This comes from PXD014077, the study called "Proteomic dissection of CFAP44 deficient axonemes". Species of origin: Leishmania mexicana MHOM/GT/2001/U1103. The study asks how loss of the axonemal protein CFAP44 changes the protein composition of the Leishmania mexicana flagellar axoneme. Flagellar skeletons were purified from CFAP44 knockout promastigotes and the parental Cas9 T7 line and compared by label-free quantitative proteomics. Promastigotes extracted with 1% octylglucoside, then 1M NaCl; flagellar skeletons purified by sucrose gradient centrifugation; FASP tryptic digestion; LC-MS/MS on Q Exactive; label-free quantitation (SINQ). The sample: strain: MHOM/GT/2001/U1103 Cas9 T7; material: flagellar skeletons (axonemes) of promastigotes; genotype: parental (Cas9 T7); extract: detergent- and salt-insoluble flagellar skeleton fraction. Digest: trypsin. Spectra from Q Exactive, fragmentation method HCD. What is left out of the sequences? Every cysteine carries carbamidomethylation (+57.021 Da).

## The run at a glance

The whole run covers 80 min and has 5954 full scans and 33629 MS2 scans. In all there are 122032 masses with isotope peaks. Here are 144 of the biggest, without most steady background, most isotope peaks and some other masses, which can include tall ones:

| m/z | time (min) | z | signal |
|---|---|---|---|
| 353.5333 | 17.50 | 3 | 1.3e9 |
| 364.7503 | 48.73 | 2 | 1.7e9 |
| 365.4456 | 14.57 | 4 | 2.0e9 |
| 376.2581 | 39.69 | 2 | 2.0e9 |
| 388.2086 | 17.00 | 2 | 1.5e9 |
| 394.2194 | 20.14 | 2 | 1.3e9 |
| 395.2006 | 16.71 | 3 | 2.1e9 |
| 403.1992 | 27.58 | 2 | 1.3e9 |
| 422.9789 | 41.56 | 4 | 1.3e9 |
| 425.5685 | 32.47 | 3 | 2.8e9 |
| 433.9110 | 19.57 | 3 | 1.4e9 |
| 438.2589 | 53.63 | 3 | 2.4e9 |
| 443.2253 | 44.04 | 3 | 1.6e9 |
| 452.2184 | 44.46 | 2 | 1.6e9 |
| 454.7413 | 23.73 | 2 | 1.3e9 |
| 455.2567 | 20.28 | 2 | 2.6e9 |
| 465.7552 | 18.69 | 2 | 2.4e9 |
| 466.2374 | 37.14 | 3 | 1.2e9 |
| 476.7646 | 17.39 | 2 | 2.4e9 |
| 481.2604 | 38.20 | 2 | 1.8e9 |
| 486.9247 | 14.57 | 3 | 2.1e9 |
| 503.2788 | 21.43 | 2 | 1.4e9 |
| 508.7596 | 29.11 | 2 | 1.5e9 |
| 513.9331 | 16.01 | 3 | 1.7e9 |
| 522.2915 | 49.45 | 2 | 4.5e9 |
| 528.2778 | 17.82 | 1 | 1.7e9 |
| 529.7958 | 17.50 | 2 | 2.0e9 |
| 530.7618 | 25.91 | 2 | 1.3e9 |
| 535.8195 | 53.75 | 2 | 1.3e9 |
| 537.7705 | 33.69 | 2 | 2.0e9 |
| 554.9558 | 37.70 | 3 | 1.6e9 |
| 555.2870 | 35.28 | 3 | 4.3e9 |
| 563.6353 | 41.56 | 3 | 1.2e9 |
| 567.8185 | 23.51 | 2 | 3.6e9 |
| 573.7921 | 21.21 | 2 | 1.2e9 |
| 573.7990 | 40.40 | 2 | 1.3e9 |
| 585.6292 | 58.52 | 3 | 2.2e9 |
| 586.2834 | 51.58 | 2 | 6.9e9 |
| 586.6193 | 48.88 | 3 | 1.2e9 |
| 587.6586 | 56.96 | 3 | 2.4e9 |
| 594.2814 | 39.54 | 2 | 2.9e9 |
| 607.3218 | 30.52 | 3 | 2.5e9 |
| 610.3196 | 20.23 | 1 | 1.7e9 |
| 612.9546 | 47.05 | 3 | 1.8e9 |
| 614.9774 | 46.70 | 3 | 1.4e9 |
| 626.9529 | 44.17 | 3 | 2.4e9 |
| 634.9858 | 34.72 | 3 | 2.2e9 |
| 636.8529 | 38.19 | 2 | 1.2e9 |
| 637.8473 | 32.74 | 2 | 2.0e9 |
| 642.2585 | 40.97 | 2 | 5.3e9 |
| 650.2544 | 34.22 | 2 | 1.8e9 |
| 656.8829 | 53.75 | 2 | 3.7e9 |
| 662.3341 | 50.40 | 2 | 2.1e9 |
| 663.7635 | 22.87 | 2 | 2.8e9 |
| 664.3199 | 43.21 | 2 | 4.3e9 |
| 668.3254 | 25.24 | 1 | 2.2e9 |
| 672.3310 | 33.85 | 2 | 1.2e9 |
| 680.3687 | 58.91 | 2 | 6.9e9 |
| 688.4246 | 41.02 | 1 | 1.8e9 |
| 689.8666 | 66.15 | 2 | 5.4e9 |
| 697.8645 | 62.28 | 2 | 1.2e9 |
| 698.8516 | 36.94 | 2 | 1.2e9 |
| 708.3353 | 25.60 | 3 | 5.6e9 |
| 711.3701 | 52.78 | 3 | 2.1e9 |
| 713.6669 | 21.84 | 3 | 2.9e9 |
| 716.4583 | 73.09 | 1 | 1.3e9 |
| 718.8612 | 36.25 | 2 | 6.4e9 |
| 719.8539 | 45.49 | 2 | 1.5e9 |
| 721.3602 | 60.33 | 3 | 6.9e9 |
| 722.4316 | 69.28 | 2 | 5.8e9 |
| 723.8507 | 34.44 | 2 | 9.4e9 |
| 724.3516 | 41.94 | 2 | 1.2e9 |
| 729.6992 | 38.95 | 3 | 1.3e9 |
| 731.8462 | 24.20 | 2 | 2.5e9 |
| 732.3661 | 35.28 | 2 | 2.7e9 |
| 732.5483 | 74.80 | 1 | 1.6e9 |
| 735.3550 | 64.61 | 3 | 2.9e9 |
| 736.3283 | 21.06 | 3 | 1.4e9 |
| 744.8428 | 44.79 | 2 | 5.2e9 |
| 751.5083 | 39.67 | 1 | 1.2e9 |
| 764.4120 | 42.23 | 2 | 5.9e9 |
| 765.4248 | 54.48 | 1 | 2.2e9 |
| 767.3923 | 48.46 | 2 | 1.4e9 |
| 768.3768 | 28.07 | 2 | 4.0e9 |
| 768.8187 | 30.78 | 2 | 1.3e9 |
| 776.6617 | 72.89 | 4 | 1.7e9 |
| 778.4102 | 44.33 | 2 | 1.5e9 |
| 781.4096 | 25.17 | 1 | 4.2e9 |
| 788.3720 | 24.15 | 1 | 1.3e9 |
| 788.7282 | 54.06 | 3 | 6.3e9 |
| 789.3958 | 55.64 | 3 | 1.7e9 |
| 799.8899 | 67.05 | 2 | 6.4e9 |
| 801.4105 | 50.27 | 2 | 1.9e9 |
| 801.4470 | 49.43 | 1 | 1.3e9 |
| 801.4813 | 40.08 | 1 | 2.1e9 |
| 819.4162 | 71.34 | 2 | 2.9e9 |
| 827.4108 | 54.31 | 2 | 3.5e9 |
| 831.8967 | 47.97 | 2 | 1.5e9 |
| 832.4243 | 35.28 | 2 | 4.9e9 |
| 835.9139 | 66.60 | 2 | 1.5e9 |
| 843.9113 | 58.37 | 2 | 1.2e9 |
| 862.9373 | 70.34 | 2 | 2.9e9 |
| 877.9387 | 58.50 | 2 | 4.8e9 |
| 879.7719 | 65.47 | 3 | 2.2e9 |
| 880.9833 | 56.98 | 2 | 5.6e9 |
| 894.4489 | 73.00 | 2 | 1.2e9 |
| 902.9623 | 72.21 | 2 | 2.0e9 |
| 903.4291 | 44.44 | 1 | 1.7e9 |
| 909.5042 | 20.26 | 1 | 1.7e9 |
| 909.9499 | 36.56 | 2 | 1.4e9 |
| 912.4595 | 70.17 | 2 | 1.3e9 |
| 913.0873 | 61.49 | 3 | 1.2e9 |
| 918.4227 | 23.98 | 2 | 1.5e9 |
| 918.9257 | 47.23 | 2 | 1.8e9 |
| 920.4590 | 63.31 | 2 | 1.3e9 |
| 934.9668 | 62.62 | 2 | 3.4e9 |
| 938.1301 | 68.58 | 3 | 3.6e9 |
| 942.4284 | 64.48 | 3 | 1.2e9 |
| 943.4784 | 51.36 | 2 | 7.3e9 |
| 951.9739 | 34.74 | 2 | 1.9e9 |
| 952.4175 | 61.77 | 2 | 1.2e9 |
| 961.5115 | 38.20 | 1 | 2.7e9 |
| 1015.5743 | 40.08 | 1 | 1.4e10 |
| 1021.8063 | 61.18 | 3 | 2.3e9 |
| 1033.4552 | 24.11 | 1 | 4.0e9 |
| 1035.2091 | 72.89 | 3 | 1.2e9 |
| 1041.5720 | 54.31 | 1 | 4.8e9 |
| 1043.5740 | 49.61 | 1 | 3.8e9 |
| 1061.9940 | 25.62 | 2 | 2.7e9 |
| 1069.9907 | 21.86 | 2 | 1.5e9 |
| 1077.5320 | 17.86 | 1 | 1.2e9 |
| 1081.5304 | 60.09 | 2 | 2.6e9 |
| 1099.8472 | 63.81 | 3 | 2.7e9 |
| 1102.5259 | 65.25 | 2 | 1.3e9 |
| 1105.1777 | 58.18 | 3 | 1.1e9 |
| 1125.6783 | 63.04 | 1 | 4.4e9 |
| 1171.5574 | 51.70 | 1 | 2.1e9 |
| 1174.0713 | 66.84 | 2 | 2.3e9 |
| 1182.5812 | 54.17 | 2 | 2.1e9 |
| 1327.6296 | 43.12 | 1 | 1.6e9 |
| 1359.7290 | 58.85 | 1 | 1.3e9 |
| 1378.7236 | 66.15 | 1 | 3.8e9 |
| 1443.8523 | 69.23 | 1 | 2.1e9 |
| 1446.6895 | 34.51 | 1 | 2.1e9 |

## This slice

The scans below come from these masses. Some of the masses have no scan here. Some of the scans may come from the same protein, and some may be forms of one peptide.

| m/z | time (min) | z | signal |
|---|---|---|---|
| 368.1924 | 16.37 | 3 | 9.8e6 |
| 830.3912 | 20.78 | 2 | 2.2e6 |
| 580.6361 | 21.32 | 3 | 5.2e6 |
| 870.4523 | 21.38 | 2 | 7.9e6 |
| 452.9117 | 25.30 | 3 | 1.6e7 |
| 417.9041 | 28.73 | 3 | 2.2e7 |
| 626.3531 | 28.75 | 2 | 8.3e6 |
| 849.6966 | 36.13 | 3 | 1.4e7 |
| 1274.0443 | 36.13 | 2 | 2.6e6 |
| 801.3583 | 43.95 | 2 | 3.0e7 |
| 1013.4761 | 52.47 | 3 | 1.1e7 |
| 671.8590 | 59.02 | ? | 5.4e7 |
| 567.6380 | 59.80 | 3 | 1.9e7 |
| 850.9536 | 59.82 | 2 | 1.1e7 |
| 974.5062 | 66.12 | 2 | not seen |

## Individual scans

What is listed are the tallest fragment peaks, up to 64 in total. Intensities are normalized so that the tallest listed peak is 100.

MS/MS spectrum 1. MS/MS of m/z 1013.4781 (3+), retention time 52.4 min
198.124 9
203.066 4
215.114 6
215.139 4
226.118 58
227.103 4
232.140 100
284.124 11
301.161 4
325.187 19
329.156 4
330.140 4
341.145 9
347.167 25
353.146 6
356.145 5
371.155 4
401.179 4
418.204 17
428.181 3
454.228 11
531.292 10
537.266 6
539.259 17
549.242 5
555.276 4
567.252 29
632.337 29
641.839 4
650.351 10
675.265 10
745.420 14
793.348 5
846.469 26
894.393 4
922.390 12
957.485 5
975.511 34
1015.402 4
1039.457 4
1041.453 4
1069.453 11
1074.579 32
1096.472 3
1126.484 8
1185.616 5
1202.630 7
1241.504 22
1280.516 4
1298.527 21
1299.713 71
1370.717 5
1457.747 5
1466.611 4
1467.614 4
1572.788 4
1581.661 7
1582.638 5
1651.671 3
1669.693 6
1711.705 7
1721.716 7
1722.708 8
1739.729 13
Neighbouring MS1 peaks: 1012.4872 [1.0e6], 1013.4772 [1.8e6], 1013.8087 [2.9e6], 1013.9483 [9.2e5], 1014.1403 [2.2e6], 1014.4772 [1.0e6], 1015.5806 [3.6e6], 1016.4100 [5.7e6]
Assignment: SDLGGHPEEFGDGPADSAPQVETITLAN[Deamidated]GR (99%)
Source protein: non-specific serine/threonine protein kinase (LMXM_08_29_2570, E9ALG7)
Fragment matches: y2 (232.140), internal-PQ (226.118), y9 (975.511), y10 (1074.579), b6 (567.252), y6 (632.337), y8 (846.469), y3 (347.167), b12 (1241.504), b13 (1298.527), internal-PQV (325.187), y4 (418.204), a6 (539.259), y7 (745.420), b18 (1739.729), b9 (922.390), internal-PQVE (454.228), internal-PAD (284.124), b10 (1069.453), y5 (531.292), internal-PEEFGD (675.265), y12^2+ (650.351), internal-PQ-28 (198.124), internal-DGPA (341.145), b11 (1126.484), b18-18 isotope (1722.708), y11 (1202.630), b18-18 (1721.716), b16 (1581.661), y2-17 (215.114), y11-17 (1185.616), b6-18 (549.242), b8 (793.348), y14 (1457.747), y13 (1370.717), internal-PEE (356.145), b13-18 (1280.516), y3-18 (329.156), b2 (203.066), b15 isotope (1467.614), internal-PE (227.103), y15 (1572.788), y12-17^2+ (641.839), y4-17 (401.179), a9 (894.393), y3-17 (330.140), internal-TI (215.139), b15 (1466.611), internal-PQVET (555.276), internal-PADS (371.155)

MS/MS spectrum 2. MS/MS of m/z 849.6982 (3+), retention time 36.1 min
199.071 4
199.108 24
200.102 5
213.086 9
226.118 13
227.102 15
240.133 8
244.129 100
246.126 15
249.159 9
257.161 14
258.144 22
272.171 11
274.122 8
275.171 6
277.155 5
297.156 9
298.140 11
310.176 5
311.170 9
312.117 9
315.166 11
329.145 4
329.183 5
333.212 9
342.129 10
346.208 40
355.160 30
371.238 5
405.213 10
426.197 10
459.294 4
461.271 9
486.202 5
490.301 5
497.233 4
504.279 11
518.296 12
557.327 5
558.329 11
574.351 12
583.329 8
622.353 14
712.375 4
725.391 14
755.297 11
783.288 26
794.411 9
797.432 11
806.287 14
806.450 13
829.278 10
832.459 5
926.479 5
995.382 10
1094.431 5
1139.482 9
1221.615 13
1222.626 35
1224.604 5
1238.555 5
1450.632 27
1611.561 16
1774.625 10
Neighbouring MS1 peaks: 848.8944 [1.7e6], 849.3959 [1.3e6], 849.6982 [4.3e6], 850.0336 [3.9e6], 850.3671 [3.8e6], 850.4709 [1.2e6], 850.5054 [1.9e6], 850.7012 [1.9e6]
Assignment: TAAAPEQMCHPDVDDDGDYIAQK (90%)
Source protein: non-specific serine/threonine protein kinase (LMXM_08_29_2570, E9ALG7)
Fragment matches: b3 (244.129), y3 (346.208), internal-PEQ (355.160), y13 (1450.632), internal-PEQMCH (783.288), y2-17 (258.144), y5 (622.353), y2-18 (257.161), b3-18 (226.118), internal-APE (298.140), b4 (315.166), internal-APEQ (426.197), b4-18 (297.156), y10 (1139.482), internal-AAAP (311.170), internal-AAP (240.133), y2 (275.171), y11 (1238.555), y3-17 (329.183), internal-PEQM (486.202), y4 (459.294)

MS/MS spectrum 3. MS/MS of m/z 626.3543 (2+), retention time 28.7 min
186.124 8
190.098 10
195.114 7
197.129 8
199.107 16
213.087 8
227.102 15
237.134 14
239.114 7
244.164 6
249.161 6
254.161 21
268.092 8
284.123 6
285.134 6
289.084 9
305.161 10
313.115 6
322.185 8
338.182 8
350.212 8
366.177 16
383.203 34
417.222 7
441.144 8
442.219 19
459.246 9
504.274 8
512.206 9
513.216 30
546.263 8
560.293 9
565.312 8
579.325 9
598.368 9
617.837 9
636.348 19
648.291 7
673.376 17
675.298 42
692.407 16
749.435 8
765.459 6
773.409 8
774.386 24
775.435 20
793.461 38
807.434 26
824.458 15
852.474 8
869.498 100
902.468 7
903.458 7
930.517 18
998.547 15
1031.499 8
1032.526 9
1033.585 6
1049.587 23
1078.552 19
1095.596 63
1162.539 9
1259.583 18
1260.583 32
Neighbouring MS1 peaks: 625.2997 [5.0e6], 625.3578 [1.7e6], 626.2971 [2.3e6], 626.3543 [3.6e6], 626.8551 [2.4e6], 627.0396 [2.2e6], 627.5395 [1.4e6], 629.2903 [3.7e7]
Assignment: RPEPVLTHFR (99%)
Source protein: Uncharacterized protein (LMXM_28_1860, E9B005)
Fragment matches: y7 (869.498), y9 (1095.596), b7 (793.461), b3 (383.203), b2 (254.161), y3-17 (442.219), b8 (930.517), y5 (673.376), internal-PE-28 (199.107), b3-17 (366.177), b6 (692.407), internal-PE (227.102), y8 (998.547), b2-17 (237.134), y2-17 (305.161), y4 (560.293), precursor-17^2+ (617.837), y3 (459.246), b5 (579.325), internal-PV (197.129), y7-17 (852.474), y2 (322.185), internal-TH (239.114), a7 (765.459), internal-HF (285.134)
Apparently also in the isolation window: STQGGSVPMEEHAYVQR, charge 3, m/z 625.96; its peaks: y4 (565.312), y5 (636.348), y6 (773.409), y10 (1259.583)

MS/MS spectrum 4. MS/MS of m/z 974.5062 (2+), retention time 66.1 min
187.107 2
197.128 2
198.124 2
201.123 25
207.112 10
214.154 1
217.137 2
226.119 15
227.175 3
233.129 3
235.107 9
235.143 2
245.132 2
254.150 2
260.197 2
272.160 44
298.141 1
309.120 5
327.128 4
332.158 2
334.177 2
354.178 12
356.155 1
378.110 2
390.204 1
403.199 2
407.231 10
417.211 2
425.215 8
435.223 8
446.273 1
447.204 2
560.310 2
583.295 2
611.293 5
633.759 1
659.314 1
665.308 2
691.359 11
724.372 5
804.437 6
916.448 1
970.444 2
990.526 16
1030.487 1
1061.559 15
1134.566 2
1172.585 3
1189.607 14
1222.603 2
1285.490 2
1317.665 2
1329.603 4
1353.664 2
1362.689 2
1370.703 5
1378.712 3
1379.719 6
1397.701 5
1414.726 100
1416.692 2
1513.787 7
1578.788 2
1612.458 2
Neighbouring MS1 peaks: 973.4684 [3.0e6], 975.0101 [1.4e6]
Assignment: SIAYVPQQAWIMNATVR (99%)
Source protein: ABC-thiol transporter (LMXM_23_0250, E9AW28)
Fragment matches: y12 (1414.726), b3 (272.160), b2 (201.123), y8 (990.526), internal-PQ (226.119), y9 (1061.559), y10 (1189.607), internal-PQQ (354.178), y6 (691.359), a4 (407.231), internal-AY-28 (207.112), internal-AY (235.107), internal-PQQA (425.215), b4 (435.223), y13 (1513.787), y7 (804.437), internal-PQQAW (611.293), b12-18 (1370.703), y12-17 (1397.701), internal-PQQAWI (724.372), y10-17 (1172.585), b4-18 (417.211), y5 (560.310), b3-18 (254.150), y11 (1317.665), internal-AYV (334.177), internal-IM-28 (217.137), internal-IM (245.132), internal-VP (197.128), internal-PQ-28 (198.124), y4 (446.273)

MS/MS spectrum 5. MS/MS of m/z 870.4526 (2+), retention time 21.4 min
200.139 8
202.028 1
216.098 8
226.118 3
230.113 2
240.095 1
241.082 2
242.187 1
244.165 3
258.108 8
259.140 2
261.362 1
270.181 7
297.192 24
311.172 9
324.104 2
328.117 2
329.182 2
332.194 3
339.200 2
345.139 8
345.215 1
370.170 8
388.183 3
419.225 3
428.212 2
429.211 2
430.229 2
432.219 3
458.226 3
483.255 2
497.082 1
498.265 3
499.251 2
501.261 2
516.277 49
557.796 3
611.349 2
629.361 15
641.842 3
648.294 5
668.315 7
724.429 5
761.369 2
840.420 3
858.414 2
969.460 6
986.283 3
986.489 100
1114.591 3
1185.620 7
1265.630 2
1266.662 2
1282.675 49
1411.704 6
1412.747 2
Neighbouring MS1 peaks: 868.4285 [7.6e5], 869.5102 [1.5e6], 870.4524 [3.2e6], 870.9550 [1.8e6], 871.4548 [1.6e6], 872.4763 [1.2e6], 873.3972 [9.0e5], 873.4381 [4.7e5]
Assignment: ISQEPAKPQLSEREQ (99%)
Source protein: non-specific serine/threonine protein kinase (LMXM_08_29_2570, E9ALG7)
Fragment matches: y8 (986.489), y11 (1282.675), internal-PAK (297.192), b3-18 (311.172), y2-18 (258.108), internal-AK (200.139), internal-SQE (345.139), internal-SQ (216.098), y10 (1185.620), y12 (1411.704), y8-17 (969.460), y5 (648.294), y9^2+ (557.796), y11^2+ (641.842), y9 (1114.591), internal-PQ (226.118), y3 (432.219), b4 (458.226), y6 (761.369), internal-PQL (339.200), a4 (430.229), b3 (329.182)

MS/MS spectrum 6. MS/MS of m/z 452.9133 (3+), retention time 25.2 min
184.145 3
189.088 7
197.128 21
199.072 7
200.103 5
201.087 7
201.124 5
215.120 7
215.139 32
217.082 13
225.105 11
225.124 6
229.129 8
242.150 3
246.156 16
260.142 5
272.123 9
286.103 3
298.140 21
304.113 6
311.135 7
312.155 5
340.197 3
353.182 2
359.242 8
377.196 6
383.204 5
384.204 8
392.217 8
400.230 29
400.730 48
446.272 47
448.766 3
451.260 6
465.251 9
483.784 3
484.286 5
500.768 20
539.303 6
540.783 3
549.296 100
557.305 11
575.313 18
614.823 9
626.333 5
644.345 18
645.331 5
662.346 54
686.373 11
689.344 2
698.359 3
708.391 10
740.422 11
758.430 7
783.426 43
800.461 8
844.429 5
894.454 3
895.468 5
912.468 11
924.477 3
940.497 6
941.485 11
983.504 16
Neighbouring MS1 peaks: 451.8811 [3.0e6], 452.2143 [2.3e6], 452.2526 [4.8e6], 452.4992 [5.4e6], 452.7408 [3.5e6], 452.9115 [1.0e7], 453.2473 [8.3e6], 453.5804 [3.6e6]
Assignment: KMPAEPFRPAGR (98%)
Source protein: Uncharacterized protein (LMXM_28_1860, E9B005)
Fragment matches: y10^2+ (549.296), y7^2+ (400.730), y7-17 (783.426), y4 (400.230), internal-PAE (298.140), y9^2+ (500.768), y9-17 (983.504), y8-17 (912.468), y6-17 (686.373), y8^2+ (465.251), y7-17^2+ (392.217), internal-AE (201.087), y5-17 (539.303), y4-17 (383.204), b2 (260.142), y10-17^2+ (540.783), internal-PAEPFR (698.359)

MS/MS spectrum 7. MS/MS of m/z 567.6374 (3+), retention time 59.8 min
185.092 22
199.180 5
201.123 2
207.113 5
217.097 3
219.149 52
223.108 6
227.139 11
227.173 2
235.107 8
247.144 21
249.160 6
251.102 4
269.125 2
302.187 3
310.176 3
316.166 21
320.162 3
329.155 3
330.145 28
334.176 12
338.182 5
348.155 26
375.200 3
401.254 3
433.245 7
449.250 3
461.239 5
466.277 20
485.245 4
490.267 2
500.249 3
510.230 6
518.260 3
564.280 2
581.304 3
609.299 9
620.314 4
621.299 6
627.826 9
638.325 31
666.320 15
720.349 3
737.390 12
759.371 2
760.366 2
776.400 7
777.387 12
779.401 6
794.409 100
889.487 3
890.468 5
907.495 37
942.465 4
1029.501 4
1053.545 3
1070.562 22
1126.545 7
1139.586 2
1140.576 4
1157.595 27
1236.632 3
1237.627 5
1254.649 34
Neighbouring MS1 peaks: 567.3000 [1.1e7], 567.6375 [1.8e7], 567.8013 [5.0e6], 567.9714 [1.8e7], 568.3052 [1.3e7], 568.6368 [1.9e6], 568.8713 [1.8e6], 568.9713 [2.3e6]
Assignment: VFSIPSYLGVGDRYK (99%)
Source protein: Uncharacterized protein (LMXM_28_1860, E9B005)
Fragment matches: b7 (794.409), a2 (219.149), b8 (907.495), y11 (1254.649), y5 (638.325), internal-PSY-18 (330.145), y10 (1157.595), internal-PSY (348.155), internal-PS (185.092), y9 (1070.562), b3-18 (316.166), b2 (247.144), y3 (466.277), y6 (737.390), b3 (334.176), y7-17 (777.387), y11^2+ (627.826), internal-FS (235.107), internal-YLGV (433.245), b7-18 (776.400), internal-SY-28 (223.108), y5-17 (621.299), y8-17 (890.468), y11-17 (1237.627), internal-IPSY (461.239), internal-FS-28 (207.113), internal-SY (251.102), y10-17 (1140.576), y5-18 (620.314), y3-17 (449.250), y11-18 (1236.632), internal-PSYLG (518.260), internal-FS-18 (217.097), internal-GDR (329.155), b8-18 (889.487), y9-17 (1053.545), y4 (581.304), y2 (310.176), internal-SI (201.123), y10-18 (1139.586), y4-17 (564.280)

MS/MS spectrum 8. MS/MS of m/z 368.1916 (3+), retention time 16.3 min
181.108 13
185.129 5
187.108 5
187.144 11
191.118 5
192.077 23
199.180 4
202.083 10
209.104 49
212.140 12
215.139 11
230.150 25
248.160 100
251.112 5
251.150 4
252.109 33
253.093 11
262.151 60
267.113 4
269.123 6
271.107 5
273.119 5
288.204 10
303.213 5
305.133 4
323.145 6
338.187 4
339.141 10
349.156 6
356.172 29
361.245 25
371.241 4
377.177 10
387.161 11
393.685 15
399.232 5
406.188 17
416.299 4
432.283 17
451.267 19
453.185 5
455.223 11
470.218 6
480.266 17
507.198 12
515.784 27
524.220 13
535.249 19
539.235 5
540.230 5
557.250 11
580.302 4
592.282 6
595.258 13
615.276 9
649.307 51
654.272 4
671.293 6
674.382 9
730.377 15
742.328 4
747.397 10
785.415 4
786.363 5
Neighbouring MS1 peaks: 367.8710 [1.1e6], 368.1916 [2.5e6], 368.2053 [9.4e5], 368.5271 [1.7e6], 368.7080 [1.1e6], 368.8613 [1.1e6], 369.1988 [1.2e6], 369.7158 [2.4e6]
Assignment: FAHNSNAITK (99%)
Source protein: non-specific serine/threonine protein kinase (LMXM_08_29_2570, E9ALG7)
Fragment matches: y2 (248.160), b3 (356.172), y2-18 (230.150), y3 (361.245), y4 (432.283), y7-17 (730.377), internal-NSNA (387.161), b5 (557.250), y7 (747.397), internal-HNS (339.141), b4 (470.218), internal-AHN (323.145), b6 (671.293), b5-18 (539.235), b5-17 (540.230), a2 (191.118), internal-SNA (273.119), b4-17 (453.185), b6-17 (654.272), b7 (742.328)

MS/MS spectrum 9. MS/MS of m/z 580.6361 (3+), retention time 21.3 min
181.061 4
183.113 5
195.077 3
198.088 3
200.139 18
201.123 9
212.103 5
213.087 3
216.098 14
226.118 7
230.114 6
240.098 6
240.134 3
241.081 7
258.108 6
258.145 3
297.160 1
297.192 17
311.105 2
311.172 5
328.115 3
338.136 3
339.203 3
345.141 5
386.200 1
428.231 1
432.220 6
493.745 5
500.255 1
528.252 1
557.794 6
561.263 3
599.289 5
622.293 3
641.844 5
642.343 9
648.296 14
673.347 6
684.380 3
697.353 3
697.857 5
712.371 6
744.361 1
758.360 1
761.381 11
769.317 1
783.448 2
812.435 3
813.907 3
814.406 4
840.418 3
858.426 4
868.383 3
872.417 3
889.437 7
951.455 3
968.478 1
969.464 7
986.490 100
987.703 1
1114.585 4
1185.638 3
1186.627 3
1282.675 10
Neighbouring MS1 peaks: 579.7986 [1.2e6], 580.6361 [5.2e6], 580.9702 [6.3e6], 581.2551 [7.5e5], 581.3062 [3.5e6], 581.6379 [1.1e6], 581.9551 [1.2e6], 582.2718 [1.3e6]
Same neutral mass as scan 5, at another charge and at about the same time. The peaks in common include that scan's y3, y5, y6, y8, y9, y9^2+, y11 and y11^2+.
Assignment: ISQEPAKPQLSEREQ (99%)
Source protein: non-specific serine/threonine protein kinase (LMXM_08_29_2570, E9ALG7)
Fragment matches: y8 (986.490), internal-AK (200.139), internal-PAK (297.192), internal-SQ (216.098), y5 (648.296), y6 (761.381), y11 (1282.675), b2 (201.123), internal-PQ (226.118), y8-17 (969.464), y7 (889.437), y2-18 (258.108), y3 (432.220), y9^2+ (557.794), b3-18 (311.172), internal-SQE (345.141), y11^2+ (641.844), y8^2+ (493.745), b2-18 (183.113), y12-18^2+ isotope (697.857), y14^2+ isotope (814.406), y9 (1114.585), internal-SQ-18 (198.088), y4 (561.263), y12-18^2+ (697.353), internal-PQL (339.203), y14^2+ (813.907), y7-17 (872.417), y8-18 (968.478)

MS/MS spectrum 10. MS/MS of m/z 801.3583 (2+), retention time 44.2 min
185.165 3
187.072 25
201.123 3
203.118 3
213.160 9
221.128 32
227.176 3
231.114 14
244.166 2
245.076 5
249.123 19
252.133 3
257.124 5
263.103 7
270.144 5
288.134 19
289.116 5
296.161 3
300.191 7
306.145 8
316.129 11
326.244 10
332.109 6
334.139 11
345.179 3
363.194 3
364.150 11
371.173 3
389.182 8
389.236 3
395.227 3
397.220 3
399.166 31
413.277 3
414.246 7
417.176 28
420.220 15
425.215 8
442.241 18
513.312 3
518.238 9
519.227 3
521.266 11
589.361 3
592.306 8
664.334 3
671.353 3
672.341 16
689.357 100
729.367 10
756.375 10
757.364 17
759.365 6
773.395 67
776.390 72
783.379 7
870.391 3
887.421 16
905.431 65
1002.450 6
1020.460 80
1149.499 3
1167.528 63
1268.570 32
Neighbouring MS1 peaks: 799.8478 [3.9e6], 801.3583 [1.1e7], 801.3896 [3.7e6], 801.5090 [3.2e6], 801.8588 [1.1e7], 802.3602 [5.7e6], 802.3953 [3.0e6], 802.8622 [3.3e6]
Assignment: EGFTFDESPATGTSR (99%)
Source protein: Uncharacterized protein (LMXM_28_1860, E9B005)
Fragment matches: y7 (689.357), y10 (1020.460), y8 (776.390), y9 (905.431), y11 (1167.528), y12 (1268.570), internal-FT-28 (221.128), b4-18 (417.176), b2 (187.072), internal-FT (249.123), y9-18 (887.421), y4 (420.220), internal-FT-18 (231.114), internal-TFD (364.150), b3-18 (316.129), y5 (521.266), b3 (334.139), a3 (306.145), y6 (592.306), internal-FD (263.103), y10-18 (1002.450), internal-DES (332.109), y8-17 (759.365), internal-PAT (270.144), internal-DE (245.076), y7-18 (671.353), y7^2+ (345.179), internal-PAT-18 (252.133)

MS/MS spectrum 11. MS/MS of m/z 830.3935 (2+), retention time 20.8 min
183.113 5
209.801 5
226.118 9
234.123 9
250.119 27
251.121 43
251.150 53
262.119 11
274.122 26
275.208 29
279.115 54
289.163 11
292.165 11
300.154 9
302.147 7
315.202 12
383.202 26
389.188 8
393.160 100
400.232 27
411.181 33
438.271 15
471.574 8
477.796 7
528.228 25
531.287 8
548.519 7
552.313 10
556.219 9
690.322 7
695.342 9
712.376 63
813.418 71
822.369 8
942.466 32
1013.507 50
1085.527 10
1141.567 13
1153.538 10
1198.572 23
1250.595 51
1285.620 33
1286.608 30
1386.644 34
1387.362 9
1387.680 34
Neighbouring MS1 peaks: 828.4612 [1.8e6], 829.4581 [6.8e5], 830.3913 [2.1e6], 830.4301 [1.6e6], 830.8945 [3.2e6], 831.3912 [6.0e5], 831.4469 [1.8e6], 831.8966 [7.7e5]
Assignment: LCTSGGAAETPSGAPQR (99%)
Source protein: AAA family ATPase-like protein (LMXM_29_2540, E9B124)
Fragment matches: y8 (813.418), y7 (712.376), y10 (1013.507), y15 (1386.644), y14 (1285.620), y9 (942.466), y3 (400.232), y3-17 (383.202), b2 (274.122), y13 (1198.572), y12 (1141.567), internal-GAP (226.118), y7-17 (695.342)

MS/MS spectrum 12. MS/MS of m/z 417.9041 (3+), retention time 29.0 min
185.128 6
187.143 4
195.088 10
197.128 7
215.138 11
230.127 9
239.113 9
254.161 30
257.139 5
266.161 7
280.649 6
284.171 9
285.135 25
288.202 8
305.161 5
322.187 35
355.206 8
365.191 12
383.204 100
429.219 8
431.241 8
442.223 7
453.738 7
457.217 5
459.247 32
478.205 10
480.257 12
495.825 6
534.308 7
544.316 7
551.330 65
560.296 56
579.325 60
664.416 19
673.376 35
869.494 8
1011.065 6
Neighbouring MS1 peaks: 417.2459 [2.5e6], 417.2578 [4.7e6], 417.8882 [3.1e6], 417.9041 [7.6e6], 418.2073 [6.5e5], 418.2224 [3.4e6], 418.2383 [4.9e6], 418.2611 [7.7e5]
The same neutral mass as scan 3, in a different charge state and at about the same time. Recurring here: that scan's b2, b3, b5, y2, y3, y4, y5 and y7.
Assignment: RPEPVLTHFR (99%)
Source protein: Uncharacterized protein (LMXM_28_1860, E9B005)
Fragment matches: b3 (383.204), a5 (551.330), b5 (579.325), y4 (560.296), y2 (322.187), y5 (673.376), y3 (459.247), b2 (254.161), internal-HF (285.135), b4 (480.257), b3-18 (365.191), internal-LT (215.138), internal-TH (239.113), y3^2+ (230.127), y7 (869.494), a3 (355.206), internal-PV (197.128), y3-17 (442.223), y4^2+ (280.649), internal-HF-28 (257.139), y2-17 (305.161), internal-LT-28 (187.143)

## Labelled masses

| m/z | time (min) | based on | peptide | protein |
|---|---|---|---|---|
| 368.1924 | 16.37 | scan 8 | FAHNSNAITK | non-specific serine/threonine protein kinase (E9ALG7) |
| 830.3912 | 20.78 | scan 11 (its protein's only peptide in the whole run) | LCTSGGAAETPSGAPQR | AAA family ATPase-like protein (E9B124) (rests on one peptide) |
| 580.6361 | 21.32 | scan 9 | ISQEPAKPQLSEREQ | non-specific serine/threonine protein kinase (E9ALG7) |
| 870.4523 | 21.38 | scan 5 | ISQEPAKPQLSEREQ | non-specific serine/threonine protein kinase (E9ALG7) |
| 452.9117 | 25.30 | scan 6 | KMPAEPFRPAGR | Uncharacterized protein (E9B005) |
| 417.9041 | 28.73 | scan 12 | RPEPVLTHFR | Uncharacterized protein (E9B005) |
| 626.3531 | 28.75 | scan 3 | RPEPVLTHFR | Uncharacterized protein (E9B005) |
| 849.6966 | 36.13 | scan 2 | TAAAPEQMCHPDVDDDGDYIAQK | non-specific serine/threonine protein kinase (E9ALG7) |
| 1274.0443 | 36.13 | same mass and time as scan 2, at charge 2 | TAAAPEQMCHPDVDDDGDYIAQK | non-specific serine/threonine protein kinase (E9ALG7) |
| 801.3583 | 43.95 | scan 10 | EGFTFDESPATGTSR | Uncharacterized protein (E9B005) |
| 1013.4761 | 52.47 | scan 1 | SDLGGHPEEFGDGPADSAPQVETITLAN[Deamidated]GR | non-specific serine/threonine protein kinase (E9ALG7) |
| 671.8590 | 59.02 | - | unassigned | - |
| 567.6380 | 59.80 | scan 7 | VFSIPSYLGVGDRYK | Uncharacterized protein (E9B005) |
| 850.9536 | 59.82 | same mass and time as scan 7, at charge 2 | VFSIPSYLGVGDRYK | Uncharacterized protein (E9B005) |
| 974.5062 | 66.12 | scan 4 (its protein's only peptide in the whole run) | SIAYVPQQAWIMNATVR | ABC-thiol transporter (E9AW28) (rests on one peptide) |

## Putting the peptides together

- Scans 1, 2, 5, 8 and 9: 4 peptides of non-specific serine/threonine protein kinase (LMXM_08_29_2570, E9ALG7). These scans cover residues 324-338, 367-389, 403-432 and 484-493 of its 501 residues.
- Scans 3, 6, 7, 10 and 12: 4 peptides of Uncharacterized protein (LMXM_28_1860, E9B005). These scans cover residues 2-16, 175-201 and 213-222 of its 288 residues.